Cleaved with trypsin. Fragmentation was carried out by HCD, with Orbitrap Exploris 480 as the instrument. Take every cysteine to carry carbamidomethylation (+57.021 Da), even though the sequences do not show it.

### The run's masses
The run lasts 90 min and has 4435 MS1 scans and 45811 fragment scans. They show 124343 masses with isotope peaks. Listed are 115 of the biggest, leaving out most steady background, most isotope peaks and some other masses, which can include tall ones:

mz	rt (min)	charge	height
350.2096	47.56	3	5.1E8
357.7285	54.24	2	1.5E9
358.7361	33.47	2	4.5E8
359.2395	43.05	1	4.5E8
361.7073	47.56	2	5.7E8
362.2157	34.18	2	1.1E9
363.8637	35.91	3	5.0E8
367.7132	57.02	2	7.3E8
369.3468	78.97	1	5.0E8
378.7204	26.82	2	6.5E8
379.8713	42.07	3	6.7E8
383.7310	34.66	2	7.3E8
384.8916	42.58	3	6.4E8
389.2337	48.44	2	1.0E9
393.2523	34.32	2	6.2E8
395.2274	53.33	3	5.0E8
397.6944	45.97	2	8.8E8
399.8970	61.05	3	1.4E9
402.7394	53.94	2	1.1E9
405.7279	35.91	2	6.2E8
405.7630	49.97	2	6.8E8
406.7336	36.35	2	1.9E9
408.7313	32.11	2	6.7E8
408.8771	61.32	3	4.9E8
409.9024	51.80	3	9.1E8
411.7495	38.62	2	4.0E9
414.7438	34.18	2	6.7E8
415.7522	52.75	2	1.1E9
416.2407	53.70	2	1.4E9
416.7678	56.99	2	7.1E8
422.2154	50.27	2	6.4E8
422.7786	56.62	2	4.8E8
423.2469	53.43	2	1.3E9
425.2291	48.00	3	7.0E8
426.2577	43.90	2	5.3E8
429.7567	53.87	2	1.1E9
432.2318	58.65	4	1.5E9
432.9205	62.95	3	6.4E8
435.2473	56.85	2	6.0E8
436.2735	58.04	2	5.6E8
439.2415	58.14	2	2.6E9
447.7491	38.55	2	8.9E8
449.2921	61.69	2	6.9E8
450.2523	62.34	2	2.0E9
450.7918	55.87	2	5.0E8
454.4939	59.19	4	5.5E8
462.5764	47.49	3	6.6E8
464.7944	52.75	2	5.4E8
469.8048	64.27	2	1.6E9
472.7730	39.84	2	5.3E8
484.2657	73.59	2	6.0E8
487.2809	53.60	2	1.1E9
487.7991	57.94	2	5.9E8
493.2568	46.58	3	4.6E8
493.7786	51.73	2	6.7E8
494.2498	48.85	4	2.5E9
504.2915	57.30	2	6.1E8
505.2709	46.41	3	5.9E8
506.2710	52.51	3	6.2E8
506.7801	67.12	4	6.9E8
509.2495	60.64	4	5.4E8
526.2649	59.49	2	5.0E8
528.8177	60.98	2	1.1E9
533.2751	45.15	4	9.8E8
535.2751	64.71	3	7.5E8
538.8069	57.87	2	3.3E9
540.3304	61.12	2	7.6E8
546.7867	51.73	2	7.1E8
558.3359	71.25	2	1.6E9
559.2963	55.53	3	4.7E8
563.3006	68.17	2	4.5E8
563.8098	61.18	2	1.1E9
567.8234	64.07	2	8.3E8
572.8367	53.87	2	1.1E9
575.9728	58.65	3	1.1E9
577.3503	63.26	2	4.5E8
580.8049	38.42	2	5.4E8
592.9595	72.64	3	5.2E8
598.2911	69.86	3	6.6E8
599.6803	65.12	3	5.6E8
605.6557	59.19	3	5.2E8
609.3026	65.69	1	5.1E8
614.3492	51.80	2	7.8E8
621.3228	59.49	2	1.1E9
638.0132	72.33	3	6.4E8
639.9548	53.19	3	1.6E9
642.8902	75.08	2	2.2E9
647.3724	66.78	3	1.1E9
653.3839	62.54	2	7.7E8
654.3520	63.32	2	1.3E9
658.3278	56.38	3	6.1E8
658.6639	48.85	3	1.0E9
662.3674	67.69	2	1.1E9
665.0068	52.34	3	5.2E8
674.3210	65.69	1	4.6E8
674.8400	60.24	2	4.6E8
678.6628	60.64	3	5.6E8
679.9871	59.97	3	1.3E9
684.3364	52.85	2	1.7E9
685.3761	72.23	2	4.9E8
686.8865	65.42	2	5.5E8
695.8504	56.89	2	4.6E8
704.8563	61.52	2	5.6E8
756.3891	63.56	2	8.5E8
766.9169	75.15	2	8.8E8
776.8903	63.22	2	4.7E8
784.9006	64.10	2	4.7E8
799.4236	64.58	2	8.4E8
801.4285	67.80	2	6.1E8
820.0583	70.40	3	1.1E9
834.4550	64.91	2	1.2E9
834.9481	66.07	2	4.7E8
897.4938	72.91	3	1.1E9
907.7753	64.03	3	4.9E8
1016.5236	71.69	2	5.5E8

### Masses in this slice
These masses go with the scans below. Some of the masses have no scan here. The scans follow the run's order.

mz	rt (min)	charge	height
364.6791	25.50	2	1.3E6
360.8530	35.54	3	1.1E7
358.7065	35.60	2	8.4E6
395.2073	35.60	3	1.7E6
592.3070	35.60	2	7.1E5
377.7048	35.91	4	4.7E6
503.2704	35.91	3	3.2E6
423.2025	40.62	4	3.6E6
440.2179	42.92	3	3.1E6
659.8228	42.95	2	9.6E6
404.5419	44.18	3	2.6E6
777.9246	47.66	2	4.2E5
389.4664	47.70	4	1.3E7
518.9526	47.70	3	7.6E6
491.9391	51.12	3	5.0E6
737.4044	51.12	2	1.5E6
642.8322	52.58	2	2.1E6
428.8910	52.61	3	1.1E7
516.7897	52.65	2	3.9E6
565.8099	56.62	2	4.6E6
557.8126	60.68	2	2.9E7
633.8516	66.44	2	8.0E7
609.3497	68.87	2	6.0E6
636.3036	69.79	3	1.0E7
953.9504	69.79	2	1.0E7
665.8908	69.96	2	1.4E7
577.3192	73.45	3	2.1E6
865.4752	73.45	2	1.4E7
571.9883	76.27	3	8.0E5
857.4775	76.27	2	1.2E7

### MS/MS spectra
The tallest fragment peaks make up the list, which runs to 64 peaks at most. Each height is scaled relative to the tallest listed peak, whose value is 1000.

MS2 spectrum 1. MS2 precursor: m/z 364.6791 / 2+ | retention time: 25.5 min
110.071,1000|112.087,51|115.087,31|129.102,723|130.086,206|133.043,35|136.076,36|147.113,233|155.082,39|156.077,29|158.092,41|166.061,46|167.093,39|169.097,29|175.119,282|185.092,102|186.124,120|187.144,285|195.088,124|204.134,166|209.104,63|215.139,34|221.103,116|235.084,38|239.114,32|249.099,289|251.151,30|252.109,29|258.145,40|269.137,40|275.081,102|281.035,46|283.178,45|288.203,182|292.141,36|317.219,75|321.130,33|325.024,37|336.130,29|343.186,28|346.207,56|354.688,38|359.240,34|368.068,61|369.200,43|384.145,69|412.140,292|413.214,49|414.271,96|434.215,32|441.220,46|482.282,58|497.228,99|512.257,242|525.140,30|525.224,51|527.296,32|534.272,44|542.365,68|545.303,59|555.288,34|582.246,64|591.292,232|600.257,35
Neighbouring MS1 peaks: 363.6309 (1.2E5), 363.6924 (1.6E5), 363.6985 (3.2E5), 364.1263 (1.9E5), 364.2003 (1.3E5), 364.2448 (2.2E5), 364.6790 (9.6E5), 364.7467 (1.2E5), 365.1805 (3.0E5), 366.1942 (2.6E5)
Matches: {"HGGCLGK": "very high"}
Peak identities: 110.071 H immonium, 129.102 y1-H2O, 412.140 b4, 147.113 y1, 591.292 y6, 130.086 y1-NH3, 204.134 y2, 195.088 b2, 186.124 y2-H2O, 275.081 int GGC, 497.228 a5, 317.219 y3, 384.145 a4, 582.246 b6, 525.224 b5, 534.272 y5, 167.093 a2, 133.043 C(cam) immonium, 252.109 b3

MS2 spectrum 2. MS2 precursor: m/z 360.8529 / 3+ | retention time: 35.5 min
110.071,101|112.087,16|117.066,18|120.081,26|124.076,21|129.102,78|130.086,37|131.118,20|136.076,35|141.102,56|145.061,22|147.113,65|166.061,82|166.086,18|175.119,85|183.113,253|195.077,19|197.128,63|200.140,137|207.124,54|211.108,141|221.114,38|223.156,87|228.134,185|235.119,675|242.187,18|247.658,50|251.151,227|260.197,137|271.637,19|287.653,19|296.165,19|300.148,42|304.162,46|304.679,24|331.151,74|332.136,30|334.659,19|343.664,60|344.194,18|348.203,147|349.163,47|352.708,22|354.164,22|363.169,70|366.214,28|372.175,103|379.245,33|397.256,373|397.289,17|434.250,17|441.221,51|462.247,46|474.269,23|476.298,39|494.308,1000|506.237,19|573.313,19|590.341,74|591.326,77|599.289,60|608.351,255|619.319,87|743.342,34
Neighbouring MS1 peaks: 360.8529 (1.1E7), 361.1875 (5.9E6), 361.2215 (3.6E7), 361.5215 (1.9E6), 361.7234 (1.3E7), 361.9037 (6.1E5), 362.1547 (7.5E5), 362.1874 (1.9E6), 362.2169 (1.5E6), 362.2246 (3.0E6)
Matches: unidentified

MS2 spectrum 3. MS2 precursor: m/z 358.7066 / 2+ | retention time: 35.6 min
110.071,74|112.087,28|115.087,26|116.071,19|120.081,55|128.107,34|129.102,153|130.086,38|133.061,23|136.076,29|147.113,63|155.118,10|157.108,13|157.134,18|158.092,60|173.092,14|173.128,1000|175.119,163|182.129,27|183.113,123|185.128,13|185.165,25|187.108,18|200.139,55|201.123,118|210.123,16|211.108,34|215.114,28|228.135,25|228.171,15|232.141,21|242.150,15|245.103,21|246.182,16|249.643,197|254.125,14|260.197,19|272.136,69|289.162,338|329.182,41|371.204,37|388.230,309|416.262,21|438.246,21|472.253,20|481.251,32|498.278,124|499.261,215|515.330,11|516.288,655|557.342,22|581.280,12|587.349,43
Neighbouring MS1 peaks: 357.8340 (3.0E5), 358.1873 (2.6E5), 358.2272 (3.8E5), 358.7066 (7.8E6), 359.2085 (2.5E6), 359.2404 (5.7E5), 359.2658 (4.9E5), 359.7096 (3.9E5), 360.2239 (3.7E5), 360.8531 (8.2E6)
Matches: {"SLQVGGR": "low", "SIQVGGR": "low"}
Peak identities, assuming the first: 173.128 a2, 516.288 y5, 289.162 y3, 388.230 y4, 499.261 y5-NH3, 175.119 y1, 183.113 b2-H2O, 201.123 b2, 272.136 y3-NH3, 158.092 y1-NH3, 200.139 int QV-CO, 329.182 b3, 371.204 y4-NH3, 112.087 R-NH3 immonium, 215.114 y2-NH3, 228.135 int QV, 232.141 y2, 242.150 int LQ, 157.108 y1-H2O

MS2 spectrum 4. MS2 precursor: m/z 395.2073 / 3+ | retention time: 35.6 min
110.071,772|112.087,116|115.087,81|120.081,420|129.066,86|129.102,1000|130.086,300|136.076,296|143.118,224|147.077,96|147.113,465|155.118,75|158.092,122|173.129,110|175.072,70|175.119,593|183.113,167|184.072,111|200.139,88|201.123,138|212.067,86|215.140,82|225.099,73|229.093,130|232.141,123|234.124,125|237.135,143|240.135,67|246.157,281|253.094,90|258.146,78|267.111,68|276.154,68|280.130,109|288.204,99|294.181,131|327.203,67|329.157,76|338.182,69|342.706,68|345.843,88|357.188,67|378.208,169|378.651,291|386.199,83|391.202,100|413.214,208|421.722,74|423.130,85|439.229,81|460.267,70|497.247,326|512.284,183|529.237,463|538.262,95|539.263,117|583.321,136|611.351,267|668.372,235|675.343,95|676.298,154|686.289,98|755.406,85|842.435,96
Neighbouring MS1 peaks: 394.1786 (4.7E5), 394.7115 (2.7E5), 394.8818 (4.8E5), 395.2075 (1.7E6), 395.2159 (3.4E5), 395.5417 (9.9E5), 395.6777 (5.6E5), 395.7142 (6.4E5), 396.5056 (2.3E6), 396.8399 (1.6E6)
Matches: {"NNISSGVVHEK": "very high"}
Peak identities: 129.102 y1-H2O, 110.071 H immonium, 147.113 y1, 130.086 y1-NH3, 611.351 y5, 668.372 y6, 413.214 y3, 512.284 y4, 378.208 y7++, 229.093 b2, 842.435 y8, 212.067 b2-NH3, 755.406 y7, 258.146 y2-H2O, 421.722 y8++, 276.154 y2

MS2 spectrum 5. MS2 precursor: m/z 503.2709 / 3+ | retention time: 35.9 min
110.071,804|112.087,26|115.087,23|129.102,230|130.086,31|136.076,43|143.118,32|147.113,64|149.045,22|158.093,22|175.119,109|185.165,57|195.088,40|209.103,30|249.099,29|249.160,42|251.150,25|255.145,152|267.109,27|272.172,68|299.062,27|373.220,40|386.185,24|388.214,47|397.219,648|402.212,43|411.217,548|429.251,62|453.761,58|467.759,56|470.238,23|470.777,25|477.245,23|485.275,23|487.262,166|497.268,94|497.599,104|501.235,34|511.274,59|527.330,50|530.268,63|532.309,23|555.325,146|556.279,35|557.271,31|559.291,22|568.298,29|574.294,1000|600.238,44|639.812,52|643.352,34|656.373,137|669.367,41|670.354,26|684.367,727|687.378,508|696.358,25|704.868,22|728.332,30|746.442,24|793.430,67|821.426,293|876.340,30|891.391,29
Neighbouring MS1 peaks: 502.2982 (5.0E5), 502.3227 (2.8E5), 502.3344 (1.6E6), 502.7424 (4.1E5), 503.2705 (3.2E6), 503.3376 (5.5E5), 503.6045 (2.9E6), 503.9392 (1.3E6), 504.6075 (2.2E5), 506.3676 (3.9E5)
Matches: {"VIRGEEHLSNTPR": "very high"}
Peak identities: 574.294 y5, 110.071 H immonium, 684.367 b6, 411.217 b7++, 687.378 y6, 821.426 b7, 487.262 y4, 255.145 y2-NH3, 555.325 b5, 656.373 a6, 175.119 y1, 497.599 precursor-NH3+++, 497.268 precursor-H2O+++, 272.172 y2, 793.430 a7, 511.274 b9++, 185.165 a2, 467.759 b8++, 639.812 y11-NH3++, 527.330 a5, 402.212 b7-H2O++, 669.367 y6-H2O, 373.220 y3, 556.279 y5-H2O, 557.271 y5-NH3, 568.298 b10++, 249.099 int EH-H2O, 267.109 int EH, 112.087 R-NH3 immonium, 670.354 y6-NH3, 251.150 int HL, 696.358 y12-NH3++, 470.238 y4-NH3, 477.245 y8++, 559.291 b10-H2O++, 158.093 y1-NH3, 704.868 y12++

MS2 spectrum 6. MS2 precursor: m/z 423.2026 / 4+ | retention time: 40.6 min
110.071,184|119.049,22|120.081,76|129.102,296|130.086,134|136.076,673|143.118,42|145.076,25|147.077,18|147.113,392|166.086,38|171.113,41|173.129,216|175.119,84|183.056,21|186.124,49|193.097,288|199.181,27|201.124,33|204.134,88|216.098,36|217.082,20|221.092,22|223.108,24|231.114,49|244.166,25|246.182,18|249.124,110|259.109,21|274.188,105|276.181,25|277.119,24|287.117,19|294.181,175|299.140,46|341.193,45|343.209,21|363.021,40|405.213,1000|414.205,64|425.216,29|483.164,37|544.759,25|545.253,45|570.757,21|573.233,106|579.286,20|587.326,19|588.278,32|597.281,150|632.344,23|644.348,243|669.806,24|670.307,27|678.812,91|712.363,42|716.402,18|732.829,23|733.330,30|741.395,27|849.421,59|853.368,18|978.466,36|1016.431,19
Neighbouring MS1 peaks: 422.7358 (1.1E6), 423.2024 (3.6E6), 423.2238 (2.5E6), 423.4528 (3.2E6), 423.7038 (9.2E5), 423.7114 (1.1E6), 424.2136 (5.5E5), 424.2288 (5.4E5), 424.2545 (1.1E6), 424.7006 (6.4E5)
Matches: {"LGYYSQEHEELHGK": "very high"}
Peak identities: 136.076 Y immonium, 147.113 y1, 129.102 y1-H2O, 110.071 H immonium, 597.281 y10++, 130.086 y1-NH3, 678.812 y11++, 204.134 y2, 849.421 y7, 186.124 y2-H2O, 545.253 y9-NH3++, 341.193 y3, 143.118 a2, 712.363 y6, 171.113 b2, 978.466 y8, 588.278 y10-H2O++, 425.216 y7++, 670.307 y11-H2O++ 13C, 544.759 y9-H2O++, 669.806 y11-H2O++

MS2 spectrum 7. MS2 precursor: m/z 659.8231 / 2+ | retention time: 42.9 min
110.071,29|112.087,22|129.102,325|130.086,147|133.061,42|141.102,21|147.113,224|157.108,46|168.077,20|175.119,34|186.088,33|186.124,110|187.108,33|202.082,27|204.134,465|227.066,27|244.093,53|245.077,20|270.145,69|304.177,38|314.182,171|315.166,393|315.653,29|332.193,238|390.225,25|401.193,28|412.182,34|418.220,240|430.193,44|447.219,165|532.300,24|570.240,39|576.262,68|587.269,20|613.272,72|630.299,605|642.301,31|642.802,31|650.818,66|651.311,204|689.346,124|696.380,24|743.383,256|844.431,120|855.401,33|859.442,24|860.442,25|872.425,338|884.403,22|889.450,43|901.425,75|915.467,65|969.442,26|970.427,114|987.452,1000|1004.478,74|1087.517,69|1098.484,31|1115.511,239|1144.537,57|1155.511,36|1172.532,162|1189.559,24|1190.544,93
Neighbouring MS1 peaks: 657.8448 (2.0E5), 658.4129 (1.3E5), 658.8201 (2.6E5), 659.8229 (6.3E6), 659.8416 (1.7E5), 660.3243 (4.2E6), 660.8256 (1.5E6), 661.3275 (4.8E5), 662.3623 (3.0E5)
Matches: {"RFNPDLEDQGK": "very high"}
Peak identities: 987.452 b8, 630.299 b5, 204.134 y2, 315.166 y3-NH3, 872.425 b7, 129.102 y1-H2O, 743.383 b6, 418.220 b3, 1115.511 b9, 332.193 y3, 147.113 y1, 651.311 precursor-NH3++, 314.182 y3-H2O, 447.219 y4, 1172.532 b10, 130.086 y1-NH3, 689.346 y6, 844.431 a7, 970.427 b8-NH3, 186.124 y2-H2O, 901.425 y8, 613.272 b5-NH3, 1087.517 a9, 576.262 y5, 650.818 precursor-H2O++, 1144.537 a10, 244.093 int DQ, 430.193 y4-NH3, 570.240 int PDLED, 304.177 b2, 1155.511 b10-NH3, 855.401 b7-NH3, 187.108 y2-NH3, 186.088 int QG, 1098.484 b9-NH3, 315.653 b5++, 401.193 b3-NH3, 227.066 int ED-H2O, 969.442 b8-H2O, 390.225 a3, 112.087 R-NH3 immonium, 884.403 y8-NH3, 245.077 int ED

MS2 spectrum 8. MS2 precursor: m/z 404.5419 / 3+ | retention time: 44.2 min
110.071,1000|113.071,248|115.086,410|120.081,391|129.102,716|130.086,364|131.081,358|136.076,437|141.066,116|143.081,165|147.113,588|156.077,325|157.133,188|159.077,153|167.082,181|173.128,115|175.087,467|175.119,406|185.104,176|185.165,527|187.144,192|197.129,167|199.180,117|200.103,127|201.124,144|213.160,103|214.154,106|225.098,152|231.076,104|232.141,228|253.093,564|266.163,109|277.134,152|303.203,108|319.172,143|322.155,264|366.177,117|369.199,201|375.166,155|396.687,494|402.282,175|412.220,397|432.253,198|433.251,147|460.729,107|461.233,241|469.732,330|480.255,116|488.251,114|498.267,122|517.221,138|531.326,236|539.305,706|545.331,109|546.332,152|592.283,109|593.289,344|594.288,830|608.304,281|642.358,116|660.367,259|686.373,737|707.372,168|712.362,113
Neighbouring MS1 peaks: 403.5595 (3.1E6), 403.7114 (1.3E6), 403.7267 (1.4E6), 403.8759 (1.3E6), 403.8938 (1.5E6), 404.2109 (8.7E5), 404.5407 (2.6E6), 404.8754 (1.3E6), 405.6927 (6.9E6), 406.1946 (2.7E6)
Matches: {"M(+15.99)GYALEEVRK": "high"}
Peak identities: 129.102 y1-H2O, 147.113 y1, 136.076 Y immonium, 130.086 y1-NH3, 660.367 y5, 531.326 y4, 402.282 y3, 375.166 b4-CH4SO, 141.066 b2-CH4SO, 642.358 y5-H2O, 488.251 b5-CH4SO, 266.163 y4++

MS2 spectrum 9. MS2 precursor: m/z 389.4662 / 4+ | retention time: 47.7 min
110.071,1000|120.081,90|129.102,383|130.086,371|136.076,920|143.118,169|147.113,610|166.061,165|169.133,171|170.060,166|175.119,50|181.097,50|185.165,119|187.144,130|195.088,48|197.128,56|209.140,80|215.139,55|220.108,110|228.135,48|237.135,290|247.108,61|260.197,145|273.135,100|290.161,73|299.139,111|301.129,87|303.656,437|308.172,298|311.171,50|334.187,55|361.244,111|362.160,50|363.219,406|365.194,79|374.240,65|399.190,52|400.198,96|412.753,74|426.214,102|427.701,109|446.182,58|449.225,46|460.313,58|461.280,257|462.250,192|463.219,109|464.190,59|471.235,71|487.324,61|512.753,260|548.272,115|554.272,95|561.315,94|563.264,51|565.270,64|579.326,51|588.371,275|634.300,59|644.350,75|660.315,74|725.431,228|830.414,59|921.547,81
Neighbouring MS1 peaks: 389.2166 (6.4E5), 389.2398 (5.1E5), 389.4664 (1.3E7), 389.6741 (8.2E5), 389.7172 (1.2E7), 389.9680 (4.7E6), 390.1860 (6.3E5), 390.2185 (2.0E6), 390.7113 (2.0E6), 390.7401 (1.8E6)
Matches: {"AVHYYPVHGAVTIK": "very high"}
Peak identities: 110.071 H immonium, 136.076 Y immonium, 147.113 y1, 363.219 y7++, 129.102 y1-H2O, 130.086 y1-NH3, 308.172 b3, 237.135 int VH, 588.371 y6, 512.753 b9++, 461.280 y9++, 725.431 y7, 462.250 y12+++, 169.133 int PV-CO, 143.118 a2, 260.197 y2, 187.144 int TI-CO, 548.272 b10++, 361.244 y3, 273.135 int HY-CO, 400.198 int VHY, 561.315 int PVHGAV, 301.129 int HY, 921.547 y9, 209.140 int VH-CO, 365.194 int VHGA, 412.753 y8++, 290.161 b3-H2O, 471.235 b4, 634.300 b5, 830.414 b7, 464.190 int HYY, 460.313 y4, 197.128 int PV, 334.187 int PVH, 215.139 int TI, 563.264 int VHYY, 228.135 int GAV, 195.088 int HG

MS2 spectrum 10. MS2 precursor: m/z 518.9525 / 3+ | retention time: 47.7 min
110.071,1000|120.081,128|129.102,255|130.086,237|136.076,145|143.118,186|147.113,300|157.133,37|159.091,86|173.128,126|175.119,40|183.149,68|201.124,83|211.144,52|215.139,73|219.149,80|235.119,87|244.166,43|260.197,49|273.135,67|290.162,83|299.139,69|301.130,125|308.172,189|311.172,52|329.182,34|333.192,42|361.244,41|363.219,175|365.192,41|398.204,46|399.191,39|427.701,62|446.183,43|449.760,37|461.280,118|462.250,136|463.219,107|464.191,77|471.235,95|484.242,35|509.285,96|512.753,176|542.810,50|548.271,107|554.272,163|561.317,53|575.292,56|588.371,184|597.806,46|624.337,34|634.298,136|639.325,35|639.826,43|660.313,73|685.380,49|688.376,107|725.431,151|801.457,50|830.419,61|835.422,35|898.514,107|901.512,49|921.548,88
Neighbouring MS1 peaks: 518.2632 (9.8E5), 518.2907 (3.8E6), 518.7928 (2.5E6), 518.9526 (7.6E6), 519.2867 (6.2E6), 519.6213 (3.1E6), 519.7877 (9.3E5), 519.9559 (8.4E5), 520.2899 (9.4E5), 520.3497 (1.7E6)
The same neutral mass as scan 9, in a different charge state and at about the same time. Recurring here: scan 9's y2, y3, y6, y7, y7++, y9, y9++ and y12+++.
Matches: {"AVHYYPVHGAVTIK": "very high"}
Peak identities: 110.071 H immonium, 147.113 y1, 129.102 y1-H2O, 130.086 y1-NH3, 308.172 b3, 143.118 a2, 588.371 y6, 512.753 b9++, 363.219 y7++, 725.431 y7, 136.076 Y immonium, 634.298 b5, 462.250 y12+++, 173.128 int VT-CO, 301.130 int HY, 461.280 y9++, 548.271 b10++, 471.235 b4, 921.548 y9, 201.124 int VT, 290.162 b3-H2O, 464.191 int HYY, 215.139 int TI, 273.135 int HY-CO, 830.419 b7, 561.317 int PVHGAV, 542.810 y10++, 260.197 y2, 597.806 b11++, 639.826 b12-H2O++ 13C, 361.244 y3, 365.192 int VHGA, 484.242 b8++, 639.325 b12-H2O++, 624.337 y11++, 329.182 int GAVT

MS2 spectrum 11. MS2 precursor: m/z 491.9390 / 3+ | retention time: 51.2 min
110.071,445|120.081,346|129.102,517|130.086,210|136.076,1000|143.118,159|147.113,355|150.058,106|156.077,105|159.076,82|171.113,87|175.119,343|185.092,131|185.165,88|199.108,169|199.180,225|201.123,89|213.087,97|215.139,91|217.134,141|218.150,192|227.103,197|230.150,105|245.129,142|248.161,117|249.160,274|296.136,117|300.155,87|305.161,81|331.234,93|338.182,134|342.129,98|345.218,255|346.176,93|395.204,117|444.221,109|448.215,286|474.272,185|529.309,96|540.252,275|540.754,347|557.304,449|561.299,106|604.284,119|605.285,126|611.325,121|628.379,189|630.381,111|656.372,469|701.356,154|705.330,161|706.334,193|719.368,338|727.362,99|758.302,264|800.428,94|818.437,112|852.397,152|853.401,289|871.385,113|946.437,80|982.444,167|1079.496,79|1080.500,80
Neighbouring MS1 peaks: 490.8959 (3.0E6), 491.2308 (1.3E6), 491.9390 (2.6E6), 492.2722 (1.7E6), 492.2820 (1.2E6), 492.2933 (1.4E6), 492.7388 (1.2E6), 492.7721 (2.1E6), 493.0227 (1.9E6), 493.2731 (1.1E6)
Matches: {"RSEALVVGTISADR": "very high"}
Peak identities: 656.372 b6, 557.304 b5, 175.119 y1, 719.368 y7, 448.215 y4, 628.379 a6, 701.356 y7-H2O, 818.437 y8, 444.221 b4, 561.299 y5, 529.309 a5, 800.428 y8-H2O

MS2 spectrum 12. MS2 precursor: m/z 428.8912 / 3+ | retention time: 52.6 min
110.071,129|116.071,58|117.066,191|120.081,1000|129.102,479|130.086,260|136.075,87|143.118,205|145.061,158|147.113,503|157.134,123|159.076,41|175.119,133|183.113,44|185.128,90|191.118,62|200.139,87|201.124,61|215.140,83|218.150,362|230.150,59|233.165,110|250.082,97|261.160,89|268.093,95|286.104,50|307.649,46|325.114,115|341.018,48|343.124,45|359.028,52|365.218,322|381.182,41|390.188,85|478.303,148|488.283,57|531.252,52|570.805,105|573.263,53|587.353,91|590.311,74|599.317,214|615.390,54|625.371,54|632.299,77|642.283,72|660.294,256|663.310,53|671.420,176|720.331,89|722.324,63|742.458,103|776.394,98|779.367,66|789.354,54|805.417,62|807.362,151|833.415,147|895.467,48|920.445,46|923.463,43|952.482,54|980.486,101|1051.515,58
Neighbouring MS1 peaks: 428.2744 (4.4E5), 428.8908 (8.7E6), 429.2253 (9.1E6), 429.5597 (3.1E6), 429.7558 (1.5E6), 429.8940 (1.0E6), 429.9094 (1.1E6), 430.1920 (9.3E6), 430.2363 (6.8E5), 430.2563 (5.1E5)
Matches: {"SGTREEFLFAK": "very high"}
Peak identities: 120.081 F immonium, 147.113 y1, 129.102 y1-H2O, 218.150 y2, 365.218 y3, 130.086 y1-NH3, 660.294 b6, 599.317 y10++, 117.066 a2, 145.061 b2, 807.362 b7, 478.303 y4, 233.165 int FL-CO, 570.805 y9++, 261.160 int FL, 200.139 y2-H2O, 632.299 a6, 590.311 y10-H2O++, 642.283 b6-H2O, 779.367 a7, 201.124 y2-NH3, 625.371 y5, 789.354 b7-H2O, 531.252 b5, 920.445 b8, 183.113 y3++, 159.076 int GT

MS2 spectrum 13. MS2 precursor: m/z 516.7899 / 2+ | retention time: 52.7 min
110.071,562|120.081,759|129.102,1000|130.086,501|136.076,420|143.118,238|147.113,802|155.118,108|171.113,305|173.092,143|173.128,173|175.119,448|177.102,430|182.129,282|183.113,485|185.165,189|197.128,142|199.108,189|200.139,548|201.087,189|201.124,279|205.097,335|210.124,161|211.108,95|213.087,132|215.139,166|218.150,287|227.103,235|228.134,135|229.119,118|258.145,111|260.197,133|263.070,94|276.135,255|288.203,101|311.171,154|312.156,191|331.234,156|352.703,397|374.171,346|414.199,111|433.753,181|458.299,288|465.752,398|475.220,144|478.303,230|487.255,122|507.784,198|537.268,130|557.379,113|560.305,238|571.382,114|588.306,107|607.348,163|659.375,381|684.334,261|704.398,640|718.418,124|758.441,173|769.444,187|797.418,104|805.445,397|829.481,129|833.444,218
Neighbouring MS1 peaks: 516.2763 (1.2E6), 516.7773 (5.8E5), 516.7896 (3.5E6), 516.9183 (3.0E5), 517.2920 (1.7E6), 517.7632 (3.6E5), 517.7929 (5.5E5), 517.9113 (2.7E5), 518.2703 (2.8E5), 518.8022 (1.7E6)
Matches: {"QVTPEFIAK": "very high"}
Peak identities: 129.102 y1-H2O, 147.113 y1, 120.081 F immonium, 704.398 y6, 200.139 a2, 130.086 y1-NH3, 352.703 y6++, 805.445 y7, 374.171 int PEF, 218.150 y2, 201.124 y2-NH3, 684.334 b6-H2O, 478.303 y4, 507.784 precursor-H2O++, 312.156 b3-NH3, 607.348 y5, 210.124 b2-H2O, 331.234 y3, 311.171 b3-H2O, 475.220 int TPEF, 228.134 b2, 537.268 b5-H2O, 487.255 int PEFI, 797.418 b7-H2O, 211.108 b2-NH3

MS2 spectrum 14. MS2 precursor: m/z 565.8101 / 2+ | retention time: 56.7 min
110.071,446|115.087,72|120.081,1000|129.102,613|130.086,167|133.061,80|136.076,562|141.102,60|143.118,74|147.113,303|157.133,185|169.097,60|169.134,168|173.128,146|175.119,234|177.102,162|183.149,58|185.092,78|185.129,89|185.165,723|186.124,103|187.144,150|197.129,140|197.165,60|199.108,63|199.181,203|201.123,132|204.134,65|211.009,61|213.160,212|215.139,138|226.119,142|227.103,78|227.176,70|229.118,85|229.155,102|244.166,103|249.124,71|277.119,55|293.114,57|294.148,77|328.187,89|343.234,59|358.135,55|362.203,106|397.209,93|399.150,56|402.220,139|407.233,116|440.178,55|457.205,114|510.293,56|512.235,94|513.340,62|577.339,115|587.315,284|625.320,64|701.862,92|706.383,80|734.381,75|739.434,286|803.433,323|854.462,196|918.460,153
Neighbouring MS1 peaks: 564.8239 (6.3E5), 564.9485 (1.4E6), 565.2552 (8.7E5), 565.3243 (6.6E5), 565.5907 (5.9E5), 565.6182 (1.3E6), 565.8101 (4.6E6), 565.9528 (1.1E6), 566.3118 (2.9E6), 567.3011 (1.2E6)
Matches: {"VIDPEGIIM(+15.99)K": "very high"}
Peak identities: 185.165 a2, 129.102 y1-H2O, 803.433 y7, 147.113 y1, 739.434 y7-CH4SO, 213.160 b2, 854.462 y8-CH4SO, 130.086 y1-NH3, 918.460 y8, 402.220 y7++, 407.233 y3, 577.339 y5, 397.209 int PEGI, 328.187 b3, 706.383 y6, 294.148 y2, 513.340 y5-CH4SO, 343.234 y3-CH4SO, 510.293 int PEGII, 399.150 int DPEG, 277.119 y2-NH3

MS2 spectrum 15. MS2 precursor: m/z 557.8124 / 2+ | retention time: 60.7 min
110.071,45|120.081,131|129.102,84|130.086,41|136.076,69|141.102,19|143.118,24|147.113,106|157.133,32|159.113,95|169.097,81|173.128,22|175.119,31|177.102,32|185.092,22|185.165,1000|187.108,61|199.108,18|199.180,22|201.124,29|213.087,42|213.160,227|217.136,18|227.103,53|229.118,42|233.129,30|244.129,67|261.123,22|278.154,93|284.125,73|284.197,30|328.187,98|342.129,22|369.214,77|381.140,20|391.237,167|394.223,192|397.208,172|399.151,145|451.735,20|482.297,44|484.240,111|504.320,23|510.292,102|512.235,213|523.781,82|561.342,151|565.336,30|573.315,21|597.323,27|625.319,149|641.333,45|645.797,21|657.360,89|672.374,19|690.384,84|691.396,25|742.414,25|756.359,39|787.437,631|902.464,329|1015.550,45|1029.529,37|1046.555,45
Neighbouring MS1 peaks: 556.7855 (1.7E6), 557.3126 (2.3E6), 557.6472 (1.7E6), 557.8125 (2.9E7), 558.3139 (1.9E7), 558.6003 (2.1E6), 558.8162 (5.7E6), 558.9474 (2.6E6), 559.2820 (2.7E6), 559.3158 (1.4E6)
Compared with scan 14, the neutral mass is about 16.00 Da lighter. Shared peaks include scan 14's b2, b3 and y1. Moved by the same mass: scan 14's y2 to 278.154, y3 to 391.237, y5 to 561.342, y6 to 690.384, y7 to 787.437.
Matches: {"VIDPEGIIMK": "very high"}
Peak identities: 185.165 a2, 787.437 y7, 902.464 y8, 213.160 b2, 394.223 y7++, 397.208 int PEGI, 391.237 y3, 561.342 y5, 399.151 int DPEG, 147.113 y1, 510.292 int PEGII, 328.187 b3, 278.154 y2, 129.102 y1-H2O, 690.384 y6, 284.125 int PEG, 227.103 int PE, 641.333 int PEGIIM, 1015.550 y9, 229.118 int ID, 213.087 int DP, 130.086 y1-NH3, 284.197 int GII, 201.124 int ID-CO, 504.320 y4, 342.129 int DPE, 185.092 int DP-CO, 261.123 y2-NH3, 451.735 y8++, 672.374 y6-H2O, 199.108 int PE-CO

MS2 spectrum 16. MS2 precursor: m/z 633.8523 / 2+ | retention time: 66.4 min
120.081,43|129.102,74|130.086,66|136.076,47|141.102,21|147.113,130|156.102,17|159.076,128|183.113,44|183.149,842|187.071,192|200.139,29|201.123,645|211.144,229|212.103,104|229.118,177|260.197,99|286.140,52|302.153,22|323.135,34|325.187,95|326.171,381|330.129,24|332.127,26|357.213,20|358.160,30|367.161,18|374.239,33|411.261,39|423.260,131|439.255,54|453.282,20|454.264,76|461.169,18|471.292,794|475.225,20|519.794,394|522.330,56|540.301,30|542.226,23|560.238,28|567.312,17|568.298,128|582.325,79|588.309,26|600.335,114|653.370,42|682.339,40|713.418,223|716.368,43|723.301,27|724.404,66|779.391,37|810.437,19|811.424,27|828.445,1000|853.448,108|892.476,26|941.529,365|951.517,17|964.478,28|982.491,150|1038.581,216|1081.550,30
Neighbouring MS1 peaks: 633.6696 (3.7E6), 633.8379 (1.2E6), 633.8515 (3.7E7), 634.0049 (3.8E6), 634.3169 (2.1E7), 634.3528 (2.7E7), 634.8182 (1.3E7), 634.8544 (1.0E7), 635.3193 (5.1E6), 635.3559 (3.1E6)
Matches: {"DLPIDLEPNLK": "very high"}
Peak identities: 828.445 y7, 183.149 int LP-CO, 471.292 y4, 201.123 a2, 519.794 y9++, 326.171 b3, 941.529 y8, 211.144 int LP, 713.418 y6, 1038.581 y9, 229.118 b2, 147.113 y1, 568.298 int PIDLE, 600.335 y5, 212.103 int PN, 260.197 y2, 325.187 int PNL, 582.325 y5-H2O, 454.264 y4-NH3, 129.102 y1-H2O, 130.086 y1-NH3, 439.255 b4, 411.261 a4, 374.239 y3, 358.160 int DLE, 811.424 y7-NH3, 453.282 y4-H2O, 357.213 y6++, 810.437 y7-H2O
Looks chimeric with: DAVEEAMVYLK (2+, m/z 634.32): 187.071 b2, 286.140 b3, 423.260 y3, 522.330 y4, 653.370 y5, 724.404 y6, 853.448 y7, 982.491 y8

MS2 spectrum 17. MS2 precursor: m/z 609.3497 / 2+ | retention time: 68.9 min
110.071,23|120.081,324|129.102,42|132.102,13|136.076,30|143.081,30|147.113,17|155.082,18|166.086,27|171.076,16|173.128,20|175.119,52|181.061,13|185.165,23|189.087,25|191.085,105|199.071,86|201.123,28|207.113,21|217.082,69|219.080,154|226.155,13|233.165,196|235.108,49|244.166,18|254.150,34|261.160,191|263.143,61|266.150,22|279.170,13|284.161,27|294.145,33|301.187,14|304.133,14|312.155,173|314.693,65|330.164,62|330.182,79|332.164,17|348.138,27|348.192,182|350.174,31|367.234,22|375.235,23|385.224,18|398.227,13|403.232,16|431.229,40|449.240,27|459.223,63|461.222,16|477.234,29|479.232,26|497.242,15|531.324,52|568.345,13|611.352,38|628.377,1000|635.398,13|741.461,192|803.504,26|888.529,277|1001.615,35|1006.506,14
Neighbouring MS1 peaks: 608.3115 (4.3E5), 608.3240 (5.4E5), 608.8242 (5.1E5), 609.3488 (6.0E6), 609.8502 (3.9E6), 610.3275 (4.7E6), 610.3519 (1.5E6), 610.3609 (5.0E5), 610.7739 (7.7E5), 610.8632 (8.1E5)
Matches: {"ESIFLPGVLSR": "very high"}
Peak identities: 628.377 y6, 120.081 F immonium, 888.529 y8, 233.165 int IF-CO, 741.461 y7, 261.160 int IF, 348.192 int SIF, 312.155 b3-H2O, 199.071 b2-H2O, 330.182 int SIF-H2O, 217.082 b2, 314.693 y6++, 459.223 b4-H2O, 330.164 b3, 531.324 y5, 175.119 y1, 611.352 y6-NH3, 1001.615 y9, 254.150 int PGV, 477.234 b4, 201.123 int SI, 449.240 a4, 189.087 a2, 375.235 y3, 367.234 int LPGV, 173.128 int SI-CO, 155.082 int PG

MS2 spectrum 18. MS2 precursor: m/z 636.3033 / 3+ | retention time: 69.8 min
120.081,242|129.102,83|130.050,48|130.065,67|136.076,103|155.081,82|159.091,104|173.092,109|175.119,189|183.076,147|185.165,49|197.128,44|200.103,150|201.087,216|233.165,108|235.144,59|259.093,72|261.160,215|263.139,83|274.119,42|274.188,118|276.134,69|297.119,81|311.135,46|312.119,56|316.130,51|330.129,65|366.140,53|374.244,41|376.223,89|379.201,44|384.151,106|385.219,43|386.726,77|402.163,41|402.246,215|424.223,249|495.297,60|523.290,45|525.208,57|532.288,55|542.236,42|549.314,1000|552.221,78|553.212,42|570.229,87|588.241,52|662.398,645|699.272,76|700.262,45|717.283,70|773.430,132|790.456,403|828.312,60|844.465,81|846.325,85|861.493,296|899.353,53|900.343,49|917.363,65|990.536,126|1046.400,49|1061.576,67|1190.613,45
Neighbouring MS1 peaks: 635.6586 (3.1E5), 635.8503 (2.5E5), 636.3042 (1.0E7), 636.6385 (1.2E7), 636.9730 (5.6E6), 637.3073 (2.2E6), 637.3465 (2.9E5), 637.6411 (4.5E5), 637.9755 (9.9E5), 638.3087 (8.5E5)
Matches: {"EANSWEEAEAQIFQVR": "very high"}
Peak identities: 549.314 y4, 662.398 y5, 790.456 y6, 861.493 y7, 120.081 F immonium, 201.087 b2, 402.246 y3, 261.160 int IF, 175.119 y1, 200.103 int AQ, 183.076 b2-H2O, 773.430 y6-NH3, 990.536 y8, 274.188 y2, 173.092 a2, 233.165 int IF-CO, 384.151 b4-H2O, 159.091 W immonium, 570.229 b5-H2O, 846.325 b7, 844.465 y7-NH3, 297.119 b3-H2O, 699.272 b6-H2O, 259.093 int EE, 717.283 b6, 276.134 int FQ, 1061.576 y9, 917.363 b8, 330.129 int EEA, 828.312 b7-H2O, 312.119 int EEA-H2O, 532.288 y4-NH3, 899.353 b8-H2O, 588.241 b5, 316.130 int WE, 1046.400 b9, 900.343 b8-NH3, 700.262 b6-NH3, 1190.613 y10, 385.219 y3-NH3, 274.119 int SW, 402.163 b4

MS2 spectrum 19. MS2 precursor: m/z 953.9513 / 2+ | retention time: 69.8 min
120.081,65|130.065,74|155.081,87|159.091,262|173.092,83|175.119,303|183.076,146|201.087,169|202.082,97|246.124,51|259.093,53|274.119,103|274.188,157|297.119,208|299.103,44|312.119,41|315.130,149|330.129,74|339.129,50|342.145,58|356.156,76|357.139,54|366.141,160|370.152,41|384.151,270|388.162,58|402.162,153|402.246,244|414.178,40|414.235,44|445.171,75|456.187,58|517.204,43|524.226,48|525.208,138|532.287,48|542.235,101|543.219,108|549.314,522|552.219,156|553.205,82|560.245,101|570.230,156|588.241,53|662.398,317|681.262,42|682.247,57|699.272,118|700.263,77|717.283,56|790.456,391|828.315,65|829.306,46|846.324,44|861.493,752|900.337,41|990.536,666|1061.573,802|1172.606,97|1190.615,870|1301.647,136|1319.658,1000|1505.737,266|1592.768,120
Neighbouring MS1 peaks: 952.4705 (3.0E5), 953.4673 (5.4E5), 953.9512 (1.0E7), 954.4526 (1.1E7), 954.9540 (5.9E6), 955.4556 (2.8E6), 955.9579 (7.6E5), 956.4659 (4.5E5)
Same neutral mass as scan 18, in a different charge state and at about the same time. Shared peaks include that scan's y3, y4, y5, y6, y7, y8, y9 and y10.
Matches: {"EANSWEEAEAQIFQVR": "very high"}
Peak identities: 1319.658 y11, 1190.615 y10, 1061.573 y9, 861.493 y7, 990.536 y8, 549.314 y4, 790.456 y6, 662.398 y5, 175.119 y1, 384.151 b4-H2O, 1505.737 y12, 159.091 W immonium, 402.246 y3, 297.119 b3-H2O, 201.087 b2, 274.188 y2, 570.230 b5-H2O, 402.162 b4, 315.130 b3, 183.076 b2-H2O, 1301.647 y11-H2O, 1592.768 y13, 699.272 b6-H2O, 274.119 int SW, 560.245 a5, 1172.606 y10-H2O, 202.082 int NS, 173.092 a2, 700.263 b6-NH3, 445.171 int WEE, 330.129 int EEA, 828.315 b7-H2O, 120.081 F immonium, 388.162 int NSW, 717.283 b6, 588.241 b5, 259.093 int EE, 246.124 int SW-CO, 532.287 y4-NH3, 829.306 b7-NH3, 846.324 b7, 517.204 int NSWE, 312.119 int EEA-H2O, 900.337 b8-NH3, 370.152 int NSW-H2O

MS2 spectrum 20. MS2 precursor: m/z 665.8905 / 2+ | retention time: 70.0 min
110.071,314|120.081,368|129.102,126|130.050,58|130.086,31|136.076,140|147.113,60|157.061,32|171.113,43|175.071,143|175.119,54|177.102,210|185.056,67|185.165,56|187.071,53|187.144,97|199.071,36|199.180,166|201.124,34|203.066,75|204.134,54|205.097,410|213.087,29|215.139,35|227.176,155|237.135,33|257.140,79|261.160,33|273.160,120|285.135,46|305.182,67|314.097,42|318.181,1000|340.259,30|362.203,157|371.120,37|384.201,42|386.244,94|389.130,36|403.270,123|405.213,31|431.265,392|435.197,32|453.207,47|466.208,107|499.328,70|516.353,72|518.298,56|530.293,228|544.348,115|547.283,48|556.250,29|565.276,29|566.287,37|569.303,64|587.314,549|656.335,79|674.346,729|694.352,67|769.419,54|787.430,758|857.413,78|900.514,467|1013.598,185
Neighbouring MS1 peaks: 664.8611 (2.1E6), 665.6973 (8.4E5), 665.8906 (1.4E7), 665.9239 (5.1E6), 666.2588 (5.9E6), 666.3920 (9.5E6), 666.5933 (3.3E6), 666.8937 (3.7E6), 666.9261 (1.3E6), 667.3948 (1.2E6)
Matches: {"GFLLIISGPAGTGK": "very high"}
Peak identities: 318.181 b3, 787.430 y9, 674.346 y8, 587.314 y7, 900.514 y10, 205.097 b2, 431.265 b4, 120.081 F immonium, 530.293 y6, 177.102 a2, 1013.598 y11, 199.180 int LL-CO, 362.203 y4, 227.176 int LL, 129.102 y1-H2O, 403.270 a4, 544.348 b5, 656.335 y8-H2O, 516.353 a5, 305.182 y3, 569.303 y7-H2O, 147.113 y1, 769.419 y9-H2O, 204.134 y2, 201.124 int IS, 261.160 int FL, 130.086 y1-NH3, 340.259 int LLI

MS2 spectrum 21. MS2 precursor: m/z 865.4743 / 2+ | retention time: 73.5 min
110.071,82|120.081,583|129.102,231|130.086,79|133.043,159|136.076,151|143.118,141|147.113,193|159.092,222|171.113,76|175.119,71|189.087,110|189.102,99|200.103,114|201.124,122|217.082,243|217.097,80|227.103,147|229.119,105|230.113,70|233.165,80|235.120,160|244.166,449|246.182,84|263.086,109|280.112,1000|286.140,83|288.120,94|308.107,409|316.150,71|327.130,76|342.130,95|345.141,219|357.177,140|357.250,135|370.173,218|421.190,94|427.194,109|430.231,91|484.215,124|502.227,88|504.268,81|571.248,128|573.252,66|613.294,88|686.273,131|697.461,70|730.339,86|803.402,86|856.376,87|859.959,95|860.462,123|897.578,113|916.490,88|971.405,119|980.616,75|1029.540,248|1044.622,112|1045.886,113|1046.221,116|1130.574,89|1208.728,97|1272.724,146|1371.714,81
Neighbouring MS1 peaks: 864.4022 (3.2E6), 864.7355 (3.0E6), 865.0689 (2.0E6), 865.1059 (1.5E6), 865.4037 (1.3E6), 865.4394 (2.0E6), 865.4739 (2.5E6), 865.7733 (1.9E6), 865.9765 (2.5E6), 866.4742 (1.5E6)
Matches: {"SEAGIDIM(+15.99)SINLLLPK": "very high"}
Peak identities: 244.166 y2, 217.082 b2, 129.102 y1-H2O, 345.141 b4, 147.113 y1, 1272.724 y11, 357.177 int AGID, 357.250 y3, 897.578 y8, 1044.622 y9, 189.087 a2, 1208.728 y11-CH4SO, 288.120 b3, 286.140 int GID, 130.086 y1-NH3, 327.130 b4-H2O, 980.616 y9-CH4SO, 697.461 y6, 573.252 b6

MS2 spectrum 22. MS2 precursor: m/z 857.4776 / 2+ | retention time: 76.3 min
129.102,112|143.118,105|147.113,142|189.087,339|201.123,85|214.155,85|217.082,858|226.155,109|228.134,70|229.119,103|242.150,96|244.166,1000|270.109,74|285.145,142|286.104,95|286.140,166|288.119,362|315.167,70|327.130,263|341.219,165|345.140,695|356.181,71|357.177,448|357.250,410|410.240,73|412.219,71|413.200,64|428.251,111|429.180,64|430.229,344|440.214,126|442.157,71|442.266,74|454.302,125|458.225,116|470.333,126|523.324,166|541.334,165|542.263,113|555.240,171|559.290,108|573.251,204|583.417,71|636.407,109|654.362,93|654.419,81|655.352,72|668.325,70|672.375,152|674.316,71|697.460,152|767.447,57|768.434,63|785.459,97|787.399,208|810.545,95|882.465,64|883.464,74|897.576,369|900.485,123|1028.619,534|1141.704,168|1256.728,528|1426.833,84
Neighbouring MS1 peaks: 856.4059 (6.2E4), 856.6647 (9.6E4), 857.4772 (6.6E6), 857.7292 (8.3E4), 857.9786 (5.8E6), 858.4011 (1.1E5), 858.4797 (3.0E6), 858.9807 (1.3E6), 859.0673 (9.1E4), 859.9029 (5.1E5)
Compared with scan 21, this peptide measures about 15.99 Da lighter. Recurring here: scan 21's b3, b4, b6, y1, y2, y3, y6 and y8. Shifted by that mass: that scan's y9 to 1028.619, y11 to 1256.728.
Matches: {"SEAGIDIMSINLLLPK": "very high"}
Peak identities: 244.166 y2, 217.082 b2, 345.140 b4, 1028.619 y9, 1256.728 y11, 357.177 int AGID, 357.250 y3, 897.576 y8, 288.119 b3, 430.229 a5, 189.087 a2, 327.130 b4-H2O, 573.251 b6, 555.240 b6-H2O, 1141.704 y10, 286.140 int GID, 341.219 int INL, 697.460 y6, 147.113 y1, 440.214 b5-H2O, 470.333 y4, 454.302 int INLL, 458.225 b5, 129.102 y1-H2O, 428.251 int SINL, 226.155 y2-H2O, 229.119 int ID, 242.150 int AGI, 810.545 y7, 201.123 int SI, 1426.833 y13, 270.109 b3-H2O, 583.417 y5, 228.134 int IN, 315.167 int SIN, 668.325 b7-H2O

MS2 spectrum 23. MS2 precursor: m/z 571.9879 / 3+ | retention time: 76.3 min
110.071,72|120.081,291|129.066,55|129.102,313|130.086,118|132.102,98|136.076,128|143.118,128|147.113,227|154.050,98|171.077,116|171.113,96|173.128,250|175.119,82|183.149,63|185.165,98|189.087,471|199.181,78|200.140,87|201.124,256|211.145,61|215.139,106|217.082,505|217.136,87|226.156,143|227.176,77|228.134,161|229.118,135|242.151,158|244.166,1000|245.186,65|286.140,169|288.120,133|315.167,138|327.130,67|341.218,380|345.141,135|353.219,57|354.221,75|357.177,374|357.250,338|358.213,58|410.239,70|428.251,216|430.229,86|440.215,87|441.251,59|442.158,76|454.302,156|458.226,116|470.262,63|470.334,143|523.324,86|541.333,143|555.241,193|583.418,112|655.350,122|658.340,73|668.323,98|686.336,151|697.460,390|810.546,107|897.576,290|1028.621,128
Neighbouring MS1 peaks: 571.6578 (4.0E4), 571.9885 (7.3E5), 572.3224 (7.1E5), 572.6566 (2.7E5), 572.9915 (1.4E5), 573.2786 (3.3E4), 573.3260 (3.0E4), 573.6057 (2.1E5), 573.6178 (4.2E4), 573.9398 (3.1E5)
Same neutral mass as scan 22, in a different charge state and at about the same time. The peaks in common include that scan's y2, y3, y4, y5, y6, y7, y8 and y9.
Matches: {"SEAGIDIMSINLLLPK": "very high"}
Peak identities: 244.166 y2, 217.082 b2, 189.087 a2, 697.460 y6, 341.218 int INL, 357.177 int AGID, 357.250 y3, 129.102 y1-H2O, 897.576 y8, 201.124 int SI, 173.128 int SI-CO, 147.113 y1, 428.251 int SINL, 555.241 b6-H2O, 286.140 int GID, 228.134 int IN, 242.151 int AGI, 454.302 int INLL, 686.336 b7, 226.156 y2-H2O, 470.334 y4, 315.167 int SIN, 345.141 b4, 229.118 int ID, 288.120 b3, 1028.621 y9, 143.118 int GI-CO, 130.086 y1-NH3, 458.226 b5, 583.418 y5, 810.546 y7, 668.323 b7-H2O, 171.113 int GI, 440.215 b5-H2O, 200.140 int IN-CO, 430.229 a5, 199.181 int LL-CO, 227.176 int LL, 658.340 a7, 327.130 b4-H2O, 183.149 int LP-CO, 211.145 int LP, 129.066 int AG

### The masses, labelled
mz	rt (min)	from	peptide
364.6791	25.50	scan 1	HGGCLGK
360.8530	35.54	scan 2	unknown
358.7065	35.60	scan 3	SLQVGGR (I or L uncertain)
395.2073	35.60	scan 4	NNISSGVVHEK
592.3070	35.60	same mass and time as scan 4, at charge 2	NNISSGVVHEK
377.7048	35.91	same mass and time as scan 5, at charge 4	VIRGEEHLSNTPR
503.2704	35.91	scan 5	VIRGEEHLSNTPR
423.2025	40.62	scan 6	LGYYSQEHEELHGK
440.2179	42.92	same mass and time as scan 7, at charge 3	RFNPDLEDQGK
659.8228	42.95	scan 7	RFNPDLEDQGK
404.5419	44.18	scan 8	M(+15.99)GYALEEVRK
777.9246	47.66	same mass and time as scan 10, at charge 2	AVHYYPVHGAVTIK
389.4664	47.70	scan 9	AVHYYPVHGAVTIK
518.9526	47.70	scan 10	AVHYYPVHGAVTIK
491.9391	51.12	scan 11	RSEALVVGTISADR
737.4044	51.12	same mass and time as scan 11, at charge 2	RSEALVVGTISADR
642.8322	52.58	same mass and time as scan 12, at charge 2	SGTREEFLFAK
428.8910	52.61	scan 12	SGTREEFLFAK
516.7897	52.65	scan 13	QVTPEFIAK
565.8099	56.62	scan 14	VIDPEGIIM(+15.99)K
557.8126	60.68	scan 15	VIDPEGIIMK
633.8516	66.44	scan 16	DLPIDLEPNLK
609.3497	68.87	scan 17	ESIFLPGVLSR
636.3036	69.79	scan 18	EANSWEEAEAQIFQVR
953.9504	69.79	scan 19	EANSWEEAEAQIFQVR
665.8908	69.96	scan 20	GFLLIISGPAGTGK
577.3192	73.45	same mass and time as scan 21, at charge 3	SEAGIDIM(+15.99)SINLLLPK
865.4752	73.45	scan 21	SEAGIDIM(+15.99)SINLLLPK
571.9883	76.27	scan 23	SEAGIDIMSINLLLPK
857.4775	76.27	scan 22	SEAGIDIMSINLLLPK